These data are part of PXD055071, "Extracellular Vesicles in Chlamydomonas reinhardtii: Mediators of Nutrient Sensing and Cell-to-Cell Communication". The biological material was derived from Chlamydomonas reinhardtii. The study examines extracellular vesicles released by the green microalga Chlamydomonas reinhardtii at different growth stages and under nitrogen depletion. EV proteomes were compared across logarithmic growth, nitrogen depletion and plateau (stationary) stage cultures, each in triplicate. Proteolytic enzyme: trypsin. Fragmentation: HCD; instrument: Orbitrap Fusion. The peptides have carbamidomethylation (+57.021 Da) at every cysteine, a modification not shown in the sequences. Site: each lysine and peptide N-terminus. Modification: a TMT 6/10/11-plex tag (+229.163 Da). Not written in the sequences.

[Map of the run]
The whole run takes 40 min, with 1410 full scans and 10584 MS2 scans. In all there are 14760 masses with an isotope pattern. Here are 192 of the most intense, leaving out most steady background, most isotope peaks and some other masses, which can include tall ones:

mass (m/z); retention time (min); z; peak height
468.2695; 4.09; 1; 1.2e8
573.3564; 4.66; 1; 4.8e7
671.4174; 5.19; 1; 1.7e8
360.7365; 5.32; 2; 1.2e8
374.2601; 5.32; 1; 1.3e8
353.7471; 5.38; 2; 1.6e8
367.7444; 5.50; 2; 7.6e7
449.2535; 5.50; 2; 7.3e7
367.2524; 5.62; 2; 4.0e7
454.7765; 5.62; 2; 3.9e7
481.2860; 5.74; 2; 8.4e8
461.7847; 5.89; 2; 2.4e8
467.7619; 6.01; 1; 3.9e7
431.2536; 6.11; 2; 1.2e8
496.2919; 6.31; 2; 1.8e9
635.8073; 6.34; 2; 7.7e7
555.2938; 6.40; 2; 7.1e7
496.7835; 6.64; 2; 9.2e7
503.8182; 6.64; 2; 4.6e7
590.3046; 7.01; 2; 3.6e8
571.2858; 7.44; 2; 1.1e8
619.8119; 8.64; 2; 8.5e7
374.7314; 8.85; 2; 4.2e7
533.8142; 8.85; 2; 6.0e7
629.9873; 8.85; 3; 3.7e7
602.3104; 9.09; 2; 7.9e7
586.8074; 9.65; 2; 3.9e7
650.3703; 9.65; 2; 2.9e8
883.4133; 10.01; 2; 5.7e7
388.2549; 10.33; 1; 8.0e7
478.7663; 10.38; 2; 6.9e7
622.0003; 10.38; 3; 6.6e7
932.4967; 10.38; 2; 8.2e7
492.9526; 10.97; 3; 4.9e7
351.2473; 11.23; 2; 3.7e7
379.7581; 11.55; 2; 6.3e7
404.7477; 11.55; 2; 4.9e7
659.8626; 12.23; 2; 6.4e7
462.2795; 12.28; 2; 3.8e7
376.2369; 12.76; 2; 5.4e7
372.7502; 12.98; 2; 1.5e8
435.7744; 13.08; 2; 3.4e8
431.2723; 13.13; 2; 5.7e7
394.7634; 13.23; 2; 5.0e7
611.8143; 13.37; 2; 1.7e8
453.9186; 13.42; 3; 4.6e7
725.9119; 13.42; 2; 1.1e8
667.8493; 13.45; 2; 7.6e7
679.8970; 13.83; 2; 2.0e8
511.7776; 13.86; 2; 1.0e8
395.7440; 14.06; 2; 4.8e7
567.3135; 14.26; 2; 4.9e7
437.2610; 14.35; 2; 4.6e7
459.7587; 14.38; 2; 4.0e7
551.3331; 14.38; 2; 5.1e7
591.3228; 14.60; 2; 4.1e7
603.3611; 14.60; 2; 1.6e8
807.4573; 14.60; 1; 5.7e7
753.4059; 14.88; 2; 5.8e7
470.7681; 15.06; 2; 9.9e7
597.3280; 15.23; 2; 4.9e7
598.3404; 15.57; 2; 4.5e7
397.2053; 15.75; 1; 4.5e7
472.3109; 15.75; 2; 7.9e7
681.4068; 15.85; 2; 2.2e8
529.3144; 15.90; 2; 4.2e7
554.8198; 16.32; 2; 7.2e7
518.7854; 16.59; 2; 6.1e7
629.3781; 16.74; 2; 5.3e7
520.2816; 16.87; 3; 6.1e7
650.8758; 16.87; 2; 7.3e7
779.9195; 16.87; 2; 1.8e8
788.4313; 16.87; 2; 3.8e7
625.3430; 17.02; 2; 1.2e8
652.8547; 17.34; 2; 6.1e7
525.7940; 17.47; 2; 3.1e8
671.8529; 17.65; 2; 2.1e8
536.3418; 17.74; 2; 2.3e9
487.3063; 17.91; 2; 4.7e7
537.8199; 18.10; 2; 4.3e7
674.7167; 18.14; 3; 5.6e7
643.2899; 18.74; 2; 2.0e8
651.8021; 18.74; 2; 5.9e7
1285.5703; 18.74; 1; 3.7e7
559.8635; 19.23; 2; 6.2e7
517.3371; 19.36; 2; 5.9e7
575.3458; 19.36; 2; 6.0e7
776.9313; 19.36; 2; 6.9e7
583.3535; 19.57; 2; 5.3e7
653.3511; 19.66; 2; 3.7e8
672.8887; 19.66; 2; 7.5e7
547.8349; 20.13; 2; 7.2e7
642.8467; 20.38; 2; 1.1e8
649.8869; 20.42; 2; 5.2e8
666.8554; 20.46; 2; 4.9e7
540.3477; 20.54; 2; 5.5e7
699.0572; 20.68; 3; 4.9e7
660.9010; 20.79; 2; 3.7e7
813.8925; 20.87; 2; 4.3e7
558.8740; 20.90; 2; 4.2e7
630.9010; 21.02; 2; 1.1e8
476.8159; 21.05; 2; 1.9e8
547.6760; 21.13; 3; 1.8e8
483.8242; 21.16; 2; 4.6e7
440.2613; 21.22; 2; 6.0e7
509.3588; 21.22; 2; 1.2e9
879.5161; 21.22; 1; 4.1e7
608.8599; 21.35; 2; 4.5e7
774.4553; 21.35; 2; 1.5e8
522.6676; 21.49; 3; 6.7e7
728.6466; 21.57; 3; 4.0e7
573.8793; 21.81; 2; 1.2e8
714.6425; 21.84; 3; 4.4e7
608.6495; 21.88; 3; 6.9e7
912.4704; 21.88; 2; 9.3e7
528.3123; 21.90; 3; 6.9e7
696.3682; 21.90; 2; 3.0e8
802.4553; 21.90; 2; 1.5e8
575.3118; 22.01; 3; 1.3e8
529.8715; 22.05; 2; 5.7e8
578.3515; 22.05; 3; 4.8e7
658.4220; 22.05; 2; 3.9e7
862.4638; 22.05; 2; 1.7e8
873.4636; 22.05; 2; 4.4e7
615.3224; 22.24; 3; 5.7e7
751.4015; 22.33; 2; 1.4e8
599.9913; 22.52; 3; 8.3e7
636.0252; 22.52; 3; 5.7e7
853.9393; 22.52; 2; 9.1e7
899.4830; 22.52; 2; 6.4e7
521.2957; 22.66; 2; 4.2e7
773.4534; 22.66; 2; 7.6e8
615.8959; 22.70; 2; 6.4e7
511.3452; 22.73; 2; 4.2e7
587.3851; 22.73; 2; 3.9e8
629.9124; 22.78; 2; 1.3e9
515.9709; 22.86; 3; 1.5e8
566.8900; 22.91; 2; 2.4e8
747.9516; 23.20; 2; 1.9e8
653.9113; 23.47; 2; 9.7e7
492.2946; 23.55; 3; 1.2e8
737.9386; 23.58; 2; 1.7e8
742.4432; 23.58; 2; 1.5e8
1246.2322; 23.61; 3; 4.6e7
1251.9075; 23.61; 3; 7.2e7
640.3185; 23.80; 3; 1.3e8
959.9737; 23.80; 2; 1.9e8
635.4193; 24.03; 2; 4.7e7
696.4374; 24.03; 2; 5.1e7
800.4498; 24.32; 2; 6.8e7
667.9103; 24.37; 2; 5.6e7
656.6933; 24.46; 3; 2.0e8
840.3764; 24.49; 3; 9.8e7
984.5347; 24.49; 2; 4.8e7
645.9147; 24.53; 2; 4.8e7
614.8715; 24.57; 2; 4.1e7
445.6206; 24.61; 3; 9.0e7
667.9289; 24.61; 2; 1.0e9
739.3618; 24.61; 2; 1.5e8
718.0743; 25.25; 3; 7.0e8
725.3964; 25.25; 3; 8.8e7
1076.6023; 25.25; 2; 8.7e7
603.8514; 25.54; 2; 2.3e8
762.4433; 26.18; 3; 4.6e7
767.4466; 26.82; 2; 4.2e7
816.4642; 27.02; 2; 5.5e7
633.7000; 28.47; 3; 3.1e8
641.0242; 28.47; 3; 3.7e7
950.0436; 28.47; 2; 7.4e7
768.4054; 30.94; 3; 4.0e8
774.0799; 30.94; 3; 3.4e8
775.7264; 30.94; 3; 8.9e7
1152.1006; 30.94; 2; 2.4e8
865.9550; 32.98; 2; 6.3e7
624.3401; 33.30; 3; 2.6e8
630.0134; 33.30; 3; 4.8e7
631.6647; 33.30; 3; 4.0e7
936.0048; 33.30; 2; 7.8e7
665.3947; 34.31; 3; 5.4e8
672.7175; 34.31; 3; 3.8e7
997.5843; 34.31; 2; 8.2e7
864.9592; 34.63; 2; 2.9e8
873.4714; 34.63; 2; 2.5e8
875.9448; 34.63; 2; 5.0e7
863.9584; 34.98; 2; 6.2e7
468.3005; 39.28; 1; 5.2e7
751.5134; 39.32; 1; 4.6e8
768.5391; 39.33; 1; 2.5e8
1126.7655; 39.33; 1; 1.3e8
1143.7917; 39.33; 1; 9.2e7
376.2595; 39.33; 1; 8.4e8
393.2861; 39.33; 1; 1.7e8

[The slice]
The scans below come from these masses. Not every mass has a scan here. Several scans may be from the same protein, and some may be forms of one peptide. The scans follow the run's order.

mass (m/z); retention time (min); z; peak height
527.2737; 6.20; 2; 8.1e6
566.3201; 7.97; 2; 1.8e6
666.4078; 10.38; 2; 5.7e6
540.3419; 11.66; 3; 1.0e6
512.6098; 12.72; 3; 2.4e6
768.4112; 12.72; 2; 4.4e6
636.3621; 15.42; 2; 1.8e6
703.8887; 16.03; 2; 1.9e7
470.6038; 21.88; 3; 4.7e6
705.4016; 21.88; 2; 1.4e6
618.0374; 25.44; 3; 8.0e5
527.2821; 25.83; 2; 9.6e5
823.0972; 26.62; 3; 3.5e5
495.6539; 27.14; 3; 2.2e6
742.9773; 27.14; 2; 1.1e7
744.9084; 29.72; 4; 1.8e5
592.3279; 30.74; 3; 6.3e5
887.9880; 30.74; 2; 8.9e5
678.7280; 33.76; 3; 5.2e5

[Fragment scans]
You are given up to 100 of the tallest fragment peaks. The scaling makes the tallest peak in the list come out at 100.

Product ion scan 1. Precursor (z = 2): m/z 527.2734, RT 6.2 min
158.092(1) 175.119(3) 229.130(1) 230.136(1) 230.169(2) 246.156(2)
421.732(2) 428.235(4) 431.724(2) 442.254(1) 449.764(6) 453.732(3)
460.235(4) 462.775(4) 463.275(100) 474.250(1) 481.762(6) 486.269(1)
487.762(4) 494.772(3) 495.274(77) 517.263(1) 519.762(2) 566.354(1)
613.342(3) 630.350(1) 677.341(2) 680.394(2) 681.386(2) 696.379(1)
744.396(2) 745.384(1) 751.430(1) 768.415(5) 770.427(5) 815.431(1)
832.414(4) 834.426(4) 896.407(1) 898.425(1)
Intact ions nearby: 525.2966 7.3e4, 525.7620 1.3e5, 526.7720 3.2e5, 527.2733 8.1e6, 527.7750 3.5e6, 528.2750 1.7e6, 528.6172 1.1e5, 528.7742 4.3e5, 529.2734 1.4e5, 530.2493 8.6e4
Assignment: M[Oxidation]GM[Oxidation]LNAR, 90%
Protein: cGMP-dependent protein kinase (CHLRE_16g663200v5, A0A2K3CTP9)
What each peak is: y1 175.119 | y2 246.156 | y6 677.341 | y1-NH3 158.092 | y2-NH3 229.130 | y6-CH4SO 613.342 | b3-CH4SO 517.263 | b4-CH4SO 630.350 | b5-CH4SO 744.396 | b6-CH4SO 815.431 | precursor-CH4SO++ 495.274 | whole tag 230.169

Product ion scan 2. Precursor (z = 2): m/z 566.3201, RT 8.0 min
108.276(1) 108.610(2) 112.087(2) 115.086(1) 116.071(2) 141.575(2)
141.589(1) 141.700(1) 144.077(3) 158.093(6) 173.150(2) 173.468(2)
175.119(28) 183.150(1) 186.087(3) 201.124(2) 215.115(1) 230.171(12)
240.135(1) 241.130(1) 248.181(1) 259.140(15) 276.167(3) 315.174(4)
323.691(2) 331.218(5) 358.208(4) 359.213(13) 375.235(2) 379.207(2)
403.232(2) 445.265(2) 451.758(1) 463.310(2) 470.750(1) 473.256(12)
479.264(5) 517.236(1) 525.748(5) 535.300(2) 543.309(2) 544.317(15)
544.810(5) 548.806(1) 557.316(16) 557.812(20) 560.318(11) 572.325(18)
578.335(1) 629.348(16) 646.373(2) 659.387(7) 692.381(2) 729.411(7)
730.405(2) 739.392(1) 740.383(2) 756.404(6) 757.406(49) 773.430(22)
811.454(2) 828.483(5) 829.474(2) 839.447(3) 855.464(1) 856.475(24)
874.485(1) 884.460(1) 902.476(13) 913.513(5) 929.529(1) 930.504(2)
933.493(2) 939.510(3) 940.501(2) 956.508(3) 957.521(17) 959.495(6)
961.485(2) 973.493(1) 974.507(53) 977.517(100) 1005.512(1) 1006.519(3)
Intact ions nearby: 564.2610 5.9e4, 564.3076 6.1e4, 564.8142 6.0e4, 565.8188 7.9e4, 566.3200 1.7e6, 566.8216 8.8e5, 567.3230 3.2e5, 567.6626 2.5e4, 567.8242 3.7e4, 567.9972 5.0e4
Assignment: ENVGQVTR, 99%
Protein: Large ribosomal subunit protein uL11c (CHLRE_10g423650v5, A8ICE4)
What each peak is: y1 175.119 | y2 276.167 | y3 375.235 | y5 560.318 | y6 659.387 | y7 773.430 | b1 359.213 | b2 473.256 | b3 572.325 | b4 629.348 | b5 757.406 | b6 856.475 | b7 957.521 | y1-NH3 158.093 | y2-NH3 259.140 | y3-NH3 358.208 | y7-NH3 756.404 | b5-H2O 739.392 | b5-NH3 740.383 | b6-NH3 839.447 | b7-H2O 939.510 | b7-NH3 940.501 | a1 331.218 | a2 445.265 | a5 729.411 | a6 828.483 | a7 929.529 | precursor-H2O++ 557.316 | precursor-NH3++ 557.812 | internal-GQ 186.087 | internal-VT 201.124 | R-NH3 immonium 112.087 | whole tag 230.171

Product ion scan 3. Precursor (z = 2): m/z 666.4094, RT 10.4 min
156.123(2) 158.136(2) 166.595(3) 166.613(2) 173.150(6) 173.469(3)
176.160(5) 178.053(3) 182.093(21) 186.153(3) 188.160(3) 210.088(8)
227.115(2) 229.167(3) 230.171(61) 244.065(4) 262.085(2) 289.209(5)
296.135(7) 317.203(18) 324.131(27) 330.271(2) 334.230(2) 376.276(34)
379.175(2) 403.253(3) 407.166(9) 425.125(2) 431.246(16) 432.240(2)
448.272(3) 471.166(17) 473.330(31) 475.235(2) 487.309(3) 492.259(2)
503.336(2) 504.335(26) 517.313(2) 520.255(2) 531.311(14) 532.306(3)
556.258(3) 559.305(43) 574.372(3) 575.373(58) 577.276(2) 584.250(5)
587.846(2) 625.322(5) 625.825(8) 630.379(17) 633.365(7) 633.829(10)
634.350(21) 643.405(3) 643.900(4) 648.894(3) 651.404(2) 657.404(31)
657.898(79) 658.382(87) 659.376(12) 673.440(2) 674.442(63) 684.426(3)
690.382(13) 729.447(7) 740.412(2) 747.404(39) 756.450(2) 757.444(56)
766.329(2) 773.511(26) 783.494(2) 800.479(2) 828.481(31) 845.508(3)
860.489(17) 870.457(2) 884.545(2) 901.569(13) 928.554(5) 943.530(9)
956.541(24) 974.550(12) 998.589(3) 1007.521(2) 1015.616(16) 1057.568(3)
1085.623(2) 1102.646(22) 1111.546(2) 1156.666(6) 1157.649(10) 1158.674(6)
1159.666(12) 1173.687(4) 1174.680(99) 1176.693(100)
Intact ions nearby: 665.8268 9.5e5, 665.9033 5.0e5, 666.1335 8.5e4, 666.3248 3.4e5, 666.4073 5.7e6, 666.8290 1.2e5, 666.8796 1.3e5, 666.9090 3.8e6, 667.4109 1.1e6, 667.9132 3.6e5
Assignment: SNQVVAQK, 99%
Protein: cGMP-dependent protein kinase (CHLRE_16g663200v5, A0A2K3CTP9)
What each peak is: y1 376.276 | y2 504.335 | y3 575.373 | y4 674.442 | y5 773.511 | y6 901.569 | y7 1015.616 | b1 317.203 | b2 431.246 | b3 559.305 | b5 757.444 | b6 828.481 | b7 956.541 | y2-NH3 487.309 | y6-NH3 884.545 | y7-NH3 998.589 | b5-NH3 740.412 | a1 289.209 | a2 403.253 | a3 531.311 | a5 729.447 | precursor-H2O++ 657.404 | precursor-NH3++ 657.898 | whole tag 230.171

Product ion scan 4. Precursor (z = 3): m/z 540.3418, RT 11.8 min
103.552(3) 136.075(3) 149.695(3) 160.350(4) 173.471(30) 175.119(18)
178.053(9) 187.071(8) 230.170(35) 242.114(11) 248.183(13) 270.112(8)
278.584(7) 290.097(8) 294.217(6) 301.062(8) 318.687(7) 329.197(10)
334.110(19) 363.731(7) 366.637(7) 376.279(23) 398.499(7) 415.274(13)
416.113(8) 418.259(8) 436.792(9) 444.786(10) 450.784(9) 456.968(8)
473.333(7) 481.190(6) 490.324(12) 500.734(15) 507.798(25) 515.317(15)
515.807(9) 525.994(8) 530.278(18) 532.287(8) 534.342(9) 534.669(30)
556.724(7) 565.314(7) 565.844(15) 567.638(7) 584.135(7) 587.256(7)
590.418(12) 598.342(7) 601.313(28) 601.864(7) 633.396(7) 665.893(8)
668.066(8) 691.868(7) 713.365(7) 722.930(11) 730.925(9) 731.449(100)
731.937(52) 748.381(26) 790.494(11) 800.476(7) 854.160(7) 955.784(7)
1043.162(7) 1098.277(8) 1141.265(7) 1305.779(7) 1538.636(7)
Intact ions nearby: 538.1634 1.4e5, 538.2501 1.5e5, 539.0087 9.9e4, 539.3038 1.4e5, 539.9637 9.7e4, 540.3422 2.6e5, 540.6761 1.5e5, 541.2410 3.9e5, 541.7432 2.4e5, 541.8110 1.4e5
Assignment: KQNAETLK, 50%
Protein: Clathrin light chain (CHLRE_03g155650v5, A8J7K1), if the peptide is right
What each peak is: y1 376.279 | y3 590.418 | y5 790.494 | b1++ 294.217 | b3++ 415.274 | b4++ 450.784 | b5++ 515.317 | b6++ 565.844 | y7-H2O++ 507.798 | precursor-H2O+++ 534.342 | precursor-NH3+++ 534.669 | whole tag 230.170

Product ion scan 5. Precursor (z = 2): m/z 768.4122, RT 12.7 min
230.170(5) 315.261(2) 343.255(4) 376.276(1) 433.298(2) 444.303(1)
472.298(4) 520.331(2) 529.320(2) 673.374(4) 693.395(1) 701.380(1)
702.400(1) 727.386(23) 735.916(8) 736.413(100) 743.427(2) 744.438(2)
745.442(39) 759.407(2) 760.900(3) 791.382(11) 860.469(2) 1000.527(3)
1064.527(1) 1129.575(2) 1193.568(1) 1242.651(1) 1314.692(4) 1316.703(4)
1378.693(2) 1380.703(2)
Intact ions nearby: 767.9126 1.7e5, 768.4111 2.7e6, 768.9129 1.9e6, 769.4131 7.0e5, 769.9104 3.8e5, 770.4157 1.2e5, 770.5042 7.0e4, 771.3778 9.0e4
Assignment: LEGM[Oxidation]DPGASGK, 99%
Protein: cGMP-dependent protein kinase (CHLRE_16g663200v5, A0A2K3CTP9)
What each peak is: y1 376.276 | y2 433.298 | y3 520.331 | y6 745.442 | y7 860.469 | y9 1064.527 | y10 1193.568 | b1 343.255 | b2 472.298 | b3 529.320 | b5 791.382 | y9-CH4SO 1000.527 | y10-CH4SO 1129.575 | b5-CH4SO 727.386 | a1 315.261 | a2 444.303 | precursor-CH4SO++ 736.413 | precursor-H2O++ 759.407 | whole tag 230.170

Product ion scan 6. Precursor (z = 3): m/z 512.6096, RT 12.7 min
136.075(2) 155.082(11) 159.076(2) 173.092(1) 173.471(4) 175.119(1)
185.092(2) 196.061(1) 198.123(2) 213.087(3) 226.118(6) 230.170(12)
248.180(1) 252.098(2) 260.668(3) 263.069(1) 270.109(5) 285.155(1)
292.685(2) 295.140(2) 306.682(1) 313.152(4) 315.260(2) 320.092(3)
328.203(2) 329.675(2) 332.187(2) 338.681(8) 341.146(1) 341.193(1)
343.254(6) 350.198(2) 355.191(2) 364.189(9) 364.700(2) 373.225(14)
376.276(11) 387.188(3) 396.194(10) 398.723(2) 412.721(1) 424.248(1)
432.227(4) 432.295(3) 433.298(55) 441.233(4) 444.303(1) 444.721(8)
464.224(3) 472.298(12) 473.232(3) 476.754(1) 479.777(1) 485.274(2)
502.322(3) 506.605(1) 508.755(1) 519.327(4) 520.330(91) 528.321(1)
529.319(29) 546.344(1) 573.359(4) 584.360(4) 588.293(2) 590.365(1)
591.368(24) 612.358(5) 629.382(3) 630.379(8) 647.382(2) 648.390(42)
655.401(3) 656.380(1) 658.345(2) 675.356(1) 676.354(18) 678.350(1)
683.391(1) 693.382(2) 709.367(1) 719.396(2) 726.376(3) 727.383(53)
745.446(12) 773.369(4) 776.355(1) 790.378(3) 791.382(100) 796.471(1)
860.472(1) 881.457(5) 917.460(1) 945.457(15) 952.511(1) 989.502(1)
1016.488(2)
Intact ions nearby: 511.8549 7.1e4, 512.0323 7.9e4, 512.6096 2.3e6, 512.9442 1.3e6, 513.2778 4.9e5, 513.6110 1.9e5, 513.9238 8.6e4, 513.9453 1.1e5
The same neutral mass as scan 5, at another charge and at about the same time. The peaks in common include that scan's b2, b3, b5, y1, y2, y3, y6 and y7.
Assignment: LEGM[Oxidation]DPGASGK, 99%
Protein: cGMP-dependent protein kinase (CHLRE_16g663200v5, A0A2K3CTP9)
What each peak is: y1 376.276 | y2 433.298 | y3 520.330 | y3++ 260.668 | y4 591.368 | y5 648.390 | y6 745.446 | y6++ 373.225 | y7 860.472 | b1 343.254 | b2 472.298 | b3 529.319 | b4 676.354 | b5 791.382 | b7 945.457 | b8 1016.488 | y3-H2O 502.322 | y4-H2O 573.359 | y5-H2O 630.379 | y8-H2O 989.502 | b4-CH4SO 612.358 | b4-H2O 658.345 | b5-CH4SO 727.383 | b5-H2O 773.369 | b7-CH4SO 881.457 | a1 315.260 | a2 444.303 | a7 917.460 | precursor-H2O+++ 506.605 | internal-PG 155.082 | internal-AS 159.076 | internal-DP-CO 185.092 | internal-DP 213.087 | internal-PGA 226.118 | internal-M[Oxidation]D 263.069 | internal-DPG 270.109 | internal-PGAS 313.152 | internal-GM[Oxidation]D 320.092 | internal-DPGA 341.146 | whole tag 230.170

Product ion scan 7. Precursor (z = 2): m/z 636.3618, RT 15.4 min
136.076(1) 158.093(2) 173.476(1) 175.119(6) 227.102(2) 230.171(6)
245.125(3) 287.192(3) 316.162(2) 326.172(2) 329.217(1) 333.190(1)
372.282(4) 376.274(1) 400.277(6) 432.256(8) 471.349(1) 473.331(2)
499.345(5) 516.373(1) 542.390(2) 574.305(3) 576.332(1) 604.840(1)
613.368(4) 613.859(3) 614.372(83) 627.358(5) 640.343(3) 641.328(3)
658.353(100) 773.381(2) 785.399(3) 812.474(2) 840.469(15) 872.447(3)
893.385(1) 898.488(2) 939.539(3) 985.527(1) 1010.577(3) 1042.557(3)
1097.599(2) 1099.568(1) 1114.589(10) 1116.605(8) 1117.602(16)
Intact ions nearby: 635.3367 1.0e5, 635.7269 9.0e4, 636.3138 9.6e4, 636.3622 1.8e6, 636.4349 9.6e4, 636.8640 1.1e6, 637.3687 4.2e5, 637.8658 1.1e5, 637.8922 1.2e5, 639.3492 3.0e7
Assignment: GIVDPEVASR, 99%
Protein: FAD/NAD(P)-binding domain-containing protein (CHLRE_12g556228v5, A8JHH4)
What each peak is: y1 175.119 | y3 333.190 | y4 432.256 | y6 658.353 | y7 773.381 | y8 872.447 | y9 985.527 | b1 287.192 | b2 400.277 | b3 499.345 | b4 614.372 | b6 840.469 | b7 939.539 | b8 1010.577 | b9 1097.599 | y1-NH3 158.093 | y2-NH3 245.125 | y3-NH3 316.162 | y6-H2O 640.343 | y6-NH3 641.328 | a2 372.282 | a3 471.349 | a6 812.474 | precursor-H2O++ 627.358 | internal-PE 227.102 | internal-PEV 326.172 | whole tag 230.171

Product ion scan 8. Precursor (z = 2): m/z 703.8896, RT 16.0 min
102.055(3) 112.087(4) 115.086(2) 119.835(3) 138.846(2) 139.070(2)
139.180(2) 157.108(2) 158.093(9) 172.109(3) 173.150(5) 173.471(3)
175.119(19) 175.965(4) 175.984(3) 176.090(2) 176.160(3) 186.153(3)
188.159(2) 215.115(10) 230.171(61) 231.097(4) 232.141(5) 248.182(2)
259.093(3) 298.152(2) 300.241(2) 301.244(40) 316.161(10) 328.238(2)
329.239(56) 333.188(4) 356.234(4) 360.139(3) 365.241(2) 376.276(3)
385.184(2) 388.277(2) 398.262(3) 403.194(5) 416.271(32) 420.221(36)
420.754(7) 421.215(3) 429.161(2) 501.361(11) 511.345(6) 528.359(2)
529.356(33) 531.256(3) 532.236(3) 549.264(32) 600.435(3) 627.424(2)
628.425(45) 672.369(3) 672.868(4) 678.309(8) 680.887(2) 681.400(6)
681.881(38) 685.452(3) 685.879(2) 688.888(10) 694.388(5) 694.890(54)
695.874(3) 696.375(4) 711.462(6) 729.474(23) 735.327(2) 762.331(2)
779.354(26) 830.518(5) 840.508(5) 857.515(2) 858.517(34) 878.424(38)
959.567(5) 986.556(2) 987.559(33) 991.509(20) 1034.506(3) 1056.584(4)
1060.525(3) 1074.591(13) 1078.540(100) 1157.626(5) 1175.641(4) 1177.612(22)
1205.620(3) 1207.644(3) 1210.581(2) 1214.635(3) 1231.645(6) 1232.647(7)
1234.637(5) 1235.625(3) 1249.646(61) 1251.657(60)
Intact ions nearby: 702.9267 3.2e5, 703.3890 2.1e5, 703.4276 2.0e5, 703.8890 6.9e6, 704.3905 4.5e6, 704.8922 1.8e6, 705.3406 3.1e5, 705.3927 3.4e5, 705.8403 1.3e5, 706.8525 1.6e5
Assignment: VSIVTEESTGR, 99%
Protein: cGMP-dependent protein kinase (CHLRE_16g663200v5, A0A2K3CTP9)
What each peak is: y1 175.119 | y2 232.141 | y3 333.188 | y4 420.221 | y5 549.264 | y6 678.309 | y7 779.354 | y8 878.424 | y9 991.509 | y10 1078.540 | b1 329.239 | b2 416.271 | b3 529.356 | b4 628.425 | b5 729.474 | b6 858.517 | b7 987.559 | b8 1074.591 | b9 1175.641 | y1-H2O 157.108 | y1-NH3 158.093 | y2-NH3 215.115 | y3-NH3 316.161 | y4-NH3 403.194 | y5-H2O 531.256 | y5-NH3 532.236 | y7-NH3 762.331 | y10-H2O 1060.525 | b2-H2O 398.262 | b3-H2O 511.345 | b5-H2O 711.462 | b6-H2O 840.508 | b8-H2O 1056.584 | b9-H2O 1157.626 | a1 301.244 | a2 388.277 | a3 501.361 | a6 830.518 | a7 959.567 | precursor-H2O++ 694.890 | internal-TE 231.097 | internal-EE 259.093 | internal-TEE 360.139 | E immonium 102.055 | R-NH3 immonium 112.087 | whole tag 230.171

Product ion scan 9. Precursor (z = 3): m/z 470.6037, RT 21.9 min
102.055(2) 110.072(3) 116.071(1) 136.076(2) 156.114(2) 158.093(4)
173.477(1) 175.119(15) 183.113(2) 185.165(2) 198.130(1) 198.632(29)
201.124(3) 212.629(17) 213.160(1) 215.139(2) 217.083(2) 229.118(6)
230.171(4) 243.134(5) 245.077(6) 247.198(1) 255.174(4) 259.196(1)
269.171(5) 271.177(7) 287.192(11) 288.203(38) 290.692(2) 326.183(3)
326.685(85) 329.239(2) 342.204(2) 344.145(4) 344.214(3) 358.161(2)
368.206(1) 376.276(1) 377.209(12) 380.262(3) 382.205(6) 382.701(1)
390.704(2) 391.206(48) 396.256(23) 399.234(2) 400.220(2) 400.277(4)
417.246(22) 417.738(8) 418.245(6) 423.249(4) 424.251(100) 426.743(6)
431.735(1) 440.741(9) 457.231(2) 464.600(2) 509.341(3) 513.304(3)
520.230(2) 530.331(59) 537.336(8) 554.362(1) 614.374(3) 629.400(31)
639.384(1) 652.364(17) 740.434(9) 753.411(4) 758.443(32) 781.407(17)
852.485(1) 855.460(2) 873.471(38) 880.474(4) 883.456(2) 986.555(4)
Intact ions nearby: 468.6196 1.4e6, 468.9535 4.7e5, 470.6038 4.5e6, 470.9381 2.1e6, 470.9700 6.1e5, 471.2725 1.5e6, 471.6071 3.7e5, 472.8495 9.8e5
Assignment: GHLDEVLELR, 99%
Protein: cGMP-dependent protein kinase (CHLRE_16g663200v5, A0A2K3CTP9)
What each peak is: y1 175.119 | y2 288.203 | y3 417.246 | y4 530.331 | y5 629.400 | y6 758.443 | y7 873.471 | y8 986.555 | b1 287.192 | b2 424.251 | b2++ 212.629 | b3 537.336 | b3++ 269.171 | b4 652.364 | b4++ 326.685 | b5 781.407 | b5++ 391.206 | b6 880.474 | b6++ 440.741 | y1-NH3 158.093 | y2-NH3 271.177 | y3-H2O 399.234 | y3-NH3 400.220 | y4-NH3 513.304 | y6-H2O 740.434 | y7-H2O 855.460 | b5-H2O++ 382.205 | b6-H2O++ 431.735 | a1 259.196 | a2 396.256 | a3 509.341 | a5 753.411 | a6 852.485 | precursor-H2O+++ 464.600 | internal-VL-CO 185.165 | internal-LD-CO 201.124 | internal-VL 213.160 | internal-LE-CO 215.139 | internal-DE-CO 217.083 | internal-LD 229.118 | internal-LE 243.134 | internal-DE 245.077 | internal-EVL 342.204 | internal-DEV 344.145 | internal-LDE 358.161 | internal-LDEV 457.231 | E immonium 102.055 | H immonium 110.072 | whole tag 230.171

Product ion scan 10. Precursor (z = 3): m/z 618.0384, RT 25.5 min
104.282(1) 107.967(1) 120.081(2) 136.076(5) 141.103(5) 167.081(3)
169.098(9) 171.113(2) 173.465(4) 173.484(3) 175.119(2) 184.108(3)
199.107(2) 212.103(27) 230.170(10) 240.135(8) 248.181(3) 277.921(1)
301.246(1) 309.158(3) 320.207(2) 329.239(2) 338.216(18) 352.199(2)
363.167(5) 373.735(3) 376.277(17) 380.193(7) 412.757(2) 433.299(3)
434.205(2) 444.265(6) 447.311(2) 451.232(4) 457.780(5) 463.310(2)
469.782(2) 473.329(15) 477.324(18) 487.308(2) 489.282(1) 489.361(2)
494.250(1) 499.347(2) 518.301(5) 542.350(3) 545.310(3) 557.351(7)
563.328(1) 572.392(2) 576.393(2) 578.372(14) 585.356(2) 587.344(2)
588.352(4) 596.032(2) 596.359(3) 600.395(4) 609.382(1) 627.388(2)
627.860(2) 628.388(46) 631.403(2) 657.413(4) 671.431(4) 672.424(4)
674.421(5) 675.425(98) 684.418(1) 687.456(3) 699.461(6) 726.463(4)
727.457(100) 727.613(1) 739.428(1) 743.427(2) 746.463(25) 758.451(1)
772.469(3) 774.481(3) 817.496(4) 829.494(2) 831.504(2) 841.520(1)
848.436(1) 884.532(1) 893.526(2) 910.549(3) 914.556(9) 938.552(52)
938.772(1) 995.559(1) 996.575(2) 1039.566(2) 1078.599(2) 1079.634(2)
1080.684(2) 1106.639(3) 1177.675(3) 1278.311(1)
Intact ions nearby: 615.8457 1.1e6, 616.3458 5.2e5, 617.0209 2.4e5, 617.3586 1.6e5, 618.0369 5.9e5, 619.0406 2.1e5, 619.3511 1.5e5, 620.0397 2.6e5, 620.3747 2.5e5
Assignment: VDLAVPNPAAPTTK, 99%
Protein: Uncharacterized protein (CHLRE_12g552100v5, A0A2K3D623)
What each peak is: y1 376.277 | y2 477.324 | y3 578.372 | y4 675.425 | y4++ 338.216 | y5 746.463 | y5++ 373.735 | y6 817.496 | y7 914.556 | y7++ 457.780 | y9++ 563.328 | b1 329.239 | b2 444.265 | b3 557.351 | b4 628.388 | b5 727.457 | b7 938.552 | b9 1106.639 | b10 1177.675 | y4-H2O 657.413 | a1 301.246 | a4 600.395 | a5 699.461 | internal-PA-CO 141.103 | internal-PA 169.098 | internal-AV 171.113 | internal-PN-CO 184.108 | internal-PT 199.107 | internal-PN 212.103 | internal-PAA 240.135 | internal-PNP 309.158 | internal-PNPA 380.193 | internal-PNPAA 451.232 | whole tag 230.170

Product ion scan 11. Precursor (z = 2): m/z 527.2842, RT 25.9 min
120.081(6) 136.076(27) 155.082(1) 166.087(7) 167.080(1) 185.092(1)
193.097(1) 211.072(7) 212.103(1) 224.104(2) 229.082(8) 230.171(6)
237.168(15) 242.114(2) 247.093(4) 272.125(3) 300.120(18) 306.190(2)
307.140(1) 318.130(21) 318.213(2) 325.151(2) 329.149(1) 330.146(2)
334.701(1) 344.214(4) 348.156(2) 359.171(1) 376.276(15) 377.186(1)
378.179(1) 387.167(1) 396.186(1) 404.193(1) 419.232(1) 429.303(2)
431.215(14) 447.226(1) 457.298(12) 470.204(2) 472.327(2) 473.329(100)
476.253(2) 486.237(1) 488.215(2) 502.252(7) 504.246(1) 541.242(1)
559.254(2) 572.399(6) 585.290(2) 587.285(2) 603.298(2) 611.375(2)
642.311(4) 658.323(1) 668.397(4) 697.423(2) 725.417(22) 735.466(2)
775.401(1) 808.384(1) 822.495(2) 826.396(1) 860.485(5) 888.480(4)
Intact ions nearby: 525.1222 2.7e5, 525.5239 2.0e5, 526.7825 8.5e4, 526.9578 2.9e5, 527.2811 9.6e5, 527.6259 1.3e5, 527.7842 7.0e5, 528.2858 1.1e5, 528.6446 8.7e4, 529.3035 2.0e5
Assignment: NLPGGGYF, 99%
Protein: Uncharacterized protein (CHLRE_10g447000v5, A0A2K3DAX2)
What each peak is: y1 166.087 | y2 329.149 | b1 344.214 | b2 457.298 | b4 611.375 | b5 668.397 | b6 725.417 | b7 888.480 | a2 429.303 | a6 697.423 | a7 860.485 | internal-PGG 212.103 | F immonium 120.081 | Y immonium 136.076 | whole tag 230.171

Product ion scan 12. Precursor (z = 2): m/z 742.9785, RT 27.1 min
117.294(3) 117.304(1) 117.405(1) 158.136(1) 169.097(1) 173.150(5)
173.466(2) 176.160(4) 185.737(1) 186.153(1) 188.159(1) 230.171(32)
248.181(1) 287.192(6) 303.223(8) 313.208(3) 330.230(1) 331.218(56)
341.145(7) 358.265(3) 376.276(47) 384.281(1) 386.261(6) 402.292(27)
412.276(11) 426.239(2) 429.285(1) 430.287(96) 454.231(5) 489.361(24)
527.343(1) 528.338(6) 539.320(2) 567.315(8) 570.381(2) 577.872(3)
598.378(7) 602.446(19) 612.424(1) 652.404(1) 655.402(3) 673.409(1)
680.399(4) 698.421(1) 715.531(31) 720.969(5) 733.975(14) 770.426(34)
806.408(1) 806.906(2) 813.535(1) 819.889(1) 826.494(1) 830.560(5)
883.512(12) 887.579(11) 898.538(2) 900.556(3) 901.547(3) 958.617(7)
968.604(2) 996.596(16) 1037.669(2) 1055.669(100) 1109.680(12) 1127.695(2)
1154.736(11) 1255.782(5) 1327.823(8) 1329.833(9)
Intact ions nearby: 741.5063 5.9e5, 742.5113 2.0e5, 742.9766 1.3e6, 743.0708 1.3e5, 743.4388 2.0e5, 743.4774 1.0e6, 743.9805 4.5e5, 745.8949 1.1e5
Assignment: TVPAGDILIK, 99%
Protein: cGMP-dependent protein kinase (CHLRE_16g663200v5, A0A2K3CTP9)
What each peak is: y1 376.276 | y2 489.361 | y3 602.446 | y4 715.531 | y5 830.560 | y6 887.579 | y7 958.617 | y8 1055.669 | y8++ 528.338 | y9 1154.736 | y9++ 577.872 | b1 331.218 | b2 430.287 | b3 527.343 | b4 598.378 | b5 655.402 | b6 770.426 | b7 883.512 | b8 996.596 | b9 1109.680 | y1-H2O 358.265 | y5-NH3 813.535 | b2-H2O 412.276 | a1 303.223 | a2 402.292 | a4 570.381 | a8 968.604 | precursor-H2O++ 733.975 | internal-PA 169.097 | internal-PAGD 341.145 | internal-PAGDI 454.231 | internal-PAGDIL 567.315 | whole tag 230.171

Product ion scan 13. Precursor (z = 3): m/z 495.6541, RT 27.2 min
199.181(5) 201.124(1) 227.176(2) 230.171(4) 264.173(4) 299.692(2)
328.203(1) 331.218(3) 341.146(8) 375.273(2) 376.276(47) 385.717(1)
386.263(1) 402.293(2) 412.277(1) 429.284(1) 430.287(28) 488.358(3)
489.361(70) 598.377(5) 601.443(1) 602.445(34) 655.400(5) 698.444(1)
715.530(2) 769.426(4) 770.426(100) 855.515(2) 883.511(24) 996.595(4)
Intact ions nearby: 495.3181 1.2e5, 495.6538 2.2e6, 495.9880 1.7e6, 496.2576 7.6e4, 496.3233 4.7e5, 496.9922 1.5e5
The same neutral mass as scan 12, at another charge and at about the same time. Shared peaks include scan 12's b5, b6, b7, b8, y1, y2, y3 and y4.
Assignment: TVPAGDILIK, 99%
Protein: cGMP-dependent protein kinase (CHLRE_16g663200v5, A0A2K3CTP9)
What each peak is: y1 376.276 | y2 489.361 | y3 602.445 | y4 715.530 | b1 331.218 | b2 430.287 | b4 598.377 | b5 655.400 | b6 770.426 | b7 883.511 | b8 996.595 | b2-H2O 412.277 | a2 402.293 | a7 855.515 | internal-IL-CO 199.181 | internal-IL 227.176 | internal-PAGD 341.146 | whole tag 230.171

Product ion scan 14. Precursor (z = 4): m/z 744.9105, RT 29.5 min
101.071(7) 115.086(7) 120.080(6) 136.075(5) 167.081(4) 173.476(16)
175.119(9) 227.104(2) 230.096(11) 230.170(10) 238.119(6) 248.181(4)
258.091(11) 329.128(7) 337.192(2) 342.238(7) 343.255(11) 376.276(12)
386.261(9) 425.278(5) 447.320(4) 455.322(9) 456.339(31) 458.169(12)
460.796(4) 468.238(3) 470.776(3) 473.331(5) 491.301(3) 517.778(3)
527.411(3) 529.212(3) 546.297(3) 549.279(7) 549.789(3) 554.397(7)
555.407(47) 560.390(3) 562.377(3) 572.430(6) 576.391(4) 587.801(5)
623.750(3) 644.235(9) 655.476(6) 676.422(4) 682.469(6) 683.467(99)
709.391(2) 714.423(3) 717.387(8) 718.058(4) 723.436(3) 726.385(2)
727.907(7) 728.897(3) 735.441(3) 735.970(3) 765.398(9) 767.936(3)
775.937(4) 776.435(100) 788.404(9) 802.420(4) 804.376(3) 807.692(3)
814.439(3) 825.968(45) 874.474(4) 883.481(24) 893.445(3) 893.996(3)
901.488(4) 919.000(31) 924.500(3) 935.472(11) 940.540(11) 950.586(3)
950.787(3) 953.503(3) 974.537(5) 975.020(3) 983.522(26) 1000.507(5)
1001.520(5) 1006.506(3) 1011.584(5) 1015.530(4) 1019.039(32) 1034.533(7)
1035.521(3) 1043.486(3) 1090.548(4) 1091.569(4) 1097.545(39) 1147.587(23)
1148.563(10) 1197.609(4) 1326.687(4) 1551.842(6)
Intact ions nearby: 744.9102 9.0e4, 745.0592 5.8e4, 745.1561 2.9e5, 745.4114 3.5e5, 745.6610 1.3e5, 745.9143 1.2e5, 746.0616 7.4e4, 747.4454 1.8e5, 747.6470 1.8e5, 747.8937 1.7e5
Assignment: LIVQPCAEADVPKPPVEEELER, 99%
Protein: PB1 domain-containing protein (CHLRE_10g430501v5, A0A2K3D9U2)
What each peak is: y1 175.119 | y6 804.376 | y8 1000.507 | y9 1097.545 | y9++ 549.279 | y10++ 727.907 | y11 1551.842 | y11++ 776.435 | y12++ 825.968 | y13++ 883.481 | y14++ 919.000 | y15++ 983.522 | y16++ 1019.039 | y18++ 1147.587 | y18+++ 765.398 | b1 343.255 | b2 456.339 | b3 555.407 | b4 683.467 | b6 940.540 | b7 1011.584 | b10 1326.687 | y13-H2O++ 874.474 | y15-NH3++ 975.020 | y17-NH3++ 1090.548 | a3 527.411 | internal-PC-CO 230.096 | internal-PC 258.091 | internal-PCA 329.128 | internal-PK 455.322 | internal-PCAE 458.169 | internal-PCAEA 529.212 | internal-PCAEAD 644.235 | Q immonium 101.071 | whole tag 230.170

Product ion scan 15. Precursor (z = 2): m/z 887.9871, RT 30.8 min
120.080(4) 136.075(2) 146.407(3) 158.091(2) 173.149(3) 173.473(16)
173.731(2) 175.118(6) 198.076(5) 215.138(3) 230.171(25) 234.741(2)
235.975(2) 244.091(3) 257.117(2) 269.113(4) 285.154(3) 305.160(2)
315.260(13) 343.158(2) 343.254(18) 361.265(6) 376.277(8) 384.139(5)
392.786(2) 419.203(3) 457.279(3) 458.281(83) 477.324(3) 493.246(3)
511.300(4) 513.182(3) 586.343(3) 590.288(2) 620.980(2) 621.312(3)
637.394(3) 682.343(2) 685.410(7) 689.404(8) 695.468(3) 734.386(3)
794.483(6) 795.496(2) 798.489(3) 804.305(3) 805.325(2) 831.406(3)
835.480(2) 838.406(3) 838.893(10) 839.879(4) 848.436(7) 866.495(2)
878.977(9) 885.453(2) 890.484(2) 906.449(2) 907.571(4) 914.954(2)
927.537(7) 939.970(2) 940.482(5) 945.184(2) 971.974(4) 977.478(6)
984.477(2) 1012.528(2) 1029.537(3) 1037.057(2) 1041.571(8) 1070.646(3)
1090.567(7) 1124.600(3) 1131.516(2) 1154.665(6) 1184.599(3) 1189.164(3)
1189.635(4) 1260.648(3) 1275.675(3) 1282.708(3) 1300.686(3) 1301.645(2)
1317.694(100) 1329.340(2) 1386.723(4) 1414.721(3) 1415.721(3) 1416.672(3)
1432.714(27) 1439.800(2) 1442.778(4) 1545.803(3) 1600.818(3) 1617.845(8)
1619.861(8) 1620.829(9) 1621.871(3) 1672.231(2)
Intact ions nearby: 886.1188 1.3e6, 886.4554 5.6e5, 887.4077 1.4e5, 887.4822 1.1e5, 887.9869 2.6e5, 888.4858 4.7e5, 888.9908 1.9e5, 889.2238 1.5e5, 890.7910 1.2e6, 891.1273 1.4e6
Assignment: LN[Deamidated]GAVLENLQGNFR, 99%
Protein: Peptidase C1A papain C-terminal domain-containing protein (CHLRE_01g010832v5, A0A2K3E5G0)
What each peak is: y1 175.118 | y4 493.246 | y5 621.312 | y6 734.386 | y7 848.436 | y8 977.478 | y9 1090.567 | y10 1189.635 | y11 1260.648 | y12 1317.694 | y13 1432.714 | b1 343.254 | b2 458.281 | b4 586.343 | b5 685.410 | b6 798.489 | b7 927.537 | b8 1041.571 | b9 1154.665 | b10 1282.708 | y1-NH3 158.091 | y2-NH3 305.160 | y3-NH3 419.203 | y7-NH3 831.406 | y12-NH3 1300.686 | y13-H2O 1414.721 | a1 315.260 | precursor-H2O++ 878.977 | internal-EN 244.091 | internal-N[Deamidated]GAV 343.158 | F immonium 120.080 | whole tag 230.171 | y13-H2O isotope 1415.721

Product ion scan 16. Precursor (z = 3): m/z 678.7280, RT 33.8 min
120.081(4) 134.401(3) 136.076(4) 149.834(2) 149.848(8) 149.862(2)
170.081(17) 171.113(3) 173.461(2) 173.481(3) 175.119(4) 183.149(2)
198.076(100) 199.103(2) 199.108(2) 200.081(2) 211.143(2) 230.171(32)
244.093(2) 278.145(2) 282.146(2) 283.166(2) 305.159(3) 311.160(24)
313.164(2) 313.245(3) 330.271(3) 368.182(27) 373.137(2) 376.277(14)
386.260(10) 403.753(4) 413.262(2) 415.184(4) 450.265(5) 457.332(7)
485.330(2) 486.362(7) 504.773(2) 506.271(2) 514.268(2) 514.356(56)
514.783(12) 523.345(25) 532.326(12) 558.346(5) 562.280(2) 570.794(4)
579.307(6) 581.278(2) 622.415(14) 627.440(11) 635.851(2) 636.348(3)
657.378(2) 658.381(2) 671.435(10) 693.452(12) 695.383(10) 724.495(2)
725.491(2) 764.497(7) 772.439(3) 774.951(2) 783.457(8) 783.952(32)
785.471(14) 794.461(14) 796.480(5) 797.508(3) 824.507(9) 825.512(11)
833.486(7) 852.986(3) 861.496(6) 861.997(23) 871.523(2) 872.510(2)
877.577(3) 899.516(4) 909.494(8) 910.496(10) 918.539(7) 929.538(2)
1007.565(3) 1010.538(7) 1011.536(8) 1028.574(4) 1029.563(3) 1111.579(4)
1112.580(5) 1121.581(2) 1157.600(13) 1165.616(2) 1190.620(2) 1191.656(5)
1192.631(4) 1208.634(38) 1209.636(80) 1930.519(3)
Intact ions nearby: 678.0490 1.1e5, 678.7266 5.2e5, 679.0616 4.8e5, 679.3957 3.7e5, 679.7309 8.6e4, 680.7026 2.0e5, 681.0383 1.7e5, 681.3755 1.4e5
Assignment: TLGGLNNEELAAVFK, 99%
Protein: 6-phosphogluconate dehydrogenase, decarboxylating (CHLRE_12g526800v5, A8J5F7)
What each peak is: y1 376.277 | y2 523.345 | y3 622.415 | y4 693.452 | y5 764.497 | y6 877.577 | b4 558.346 | b5 671.435 | b6 785.471 | b7 899.516 | b8 1028.574 | b9 1157.600 | b8-H2O 1010.538 | b8-NH3 1011.536 | a7 871.523 | F immonium 120.081 | whole tag 230.171

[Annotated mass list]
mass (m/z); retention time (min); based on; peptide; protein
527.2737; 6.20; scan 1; M[Oxidation]GM[Oxidation]LNAR; cGMP-dependent protein kinase (A0A2K3CTP9)
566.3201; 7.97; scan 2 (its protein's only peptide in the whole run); ENVGQVTR; Large ribosomal subunit protein uL11c (A8ICE4) (rests on one peptide)
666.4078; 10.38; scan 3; SNQVVAQK; cGMP-dependent protein kinase (A0A2K3CTP9)
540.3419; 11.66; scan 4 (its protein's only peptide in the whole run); KQNAETLK (uncertain); Clathrin light chain (A8J7K1), if the peptide is right (rests on one peptide)
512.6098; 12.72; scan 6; LEGM[Oxidation]DPGASGK; cGMP-dependent protein kinase (A0A2K3CTP9)
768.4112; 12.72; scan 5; LEGM[Oxidation]DPGASGK; cGMP-dependent protein kinase (A0A2K3CTP9)
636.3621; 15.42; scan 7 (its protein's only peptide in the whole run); GIVDPEVASR; FAD/NAD(P)-binding domain-containing protein (A8JHH4) (rests on one peptide)
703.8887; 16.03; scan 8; VSIVTEESTGR; cGMP-dependent protein kinase (A0A2K3CTP9)
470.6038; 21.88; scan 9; GHLDEVLELR; cGMP-dependent protein kinase (A0A2K3CTP9)
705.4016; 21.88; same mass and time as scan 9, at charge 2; GHLDEVLELR; cGMP-dependent protein kinase (A0A2K3CTP9)
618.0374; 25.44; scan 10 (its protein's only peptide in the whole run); VDLAVPNPAAPTTK; Uncharacterized protein (A0A2K3D623) (rests on one peptide)
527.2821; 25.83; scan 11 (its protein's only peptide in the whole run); NLPGGGYF; Uncharacterized protein (A0A2K3DAX2) (rests on one peptide)
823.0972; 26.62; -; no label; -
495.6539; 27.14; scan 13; TVPAGDILIK; cGMP-dependent protein kinase (A0A2K3CTP9)
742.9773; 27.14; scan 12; TVPAGDILIK; cGMP-dependent protein kinase (A0A2K3CTP9)
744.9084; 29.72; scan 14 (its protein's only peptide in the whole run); LIVQPCAEADVPKPPVEEELER; PB1 domain-containing protein (A0A2K3D9U2) (rests on one peptide)
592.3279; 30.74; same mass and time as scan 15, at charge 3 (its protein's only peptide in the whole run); LN[Deamidated]GAVLENLQGNFR; Peptidase C1A papain C-terminal domain-containing protein (A0A2K3E5G0) (rests on one peptide)
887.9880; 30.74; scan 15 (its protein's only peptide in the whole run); LN[Deamidated]GAVLENLQGNFR; Peptidase C1A papain C-terminal domain-containing protein (A0A2K3E5G0) (rests on one peptide)
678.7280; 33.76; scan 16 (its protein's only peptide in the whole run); TLGGLNNEELAAVFK; 6-phosphogluconate dehydrogenase, decarboxylating (A8J5F7) (rests on one peptide)

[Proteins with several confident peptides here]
- Scans 1, 3, 5, 6, 8, 9, 12 and 13: 6 peptides of cGMP-dependent protein kinase (CHLRE_16g663200v5, A0A2K3CTP9). These scans cover residues 66-75, 285-292, 331-340, 346-356, 377-387 and 631-637 of its 707 residues.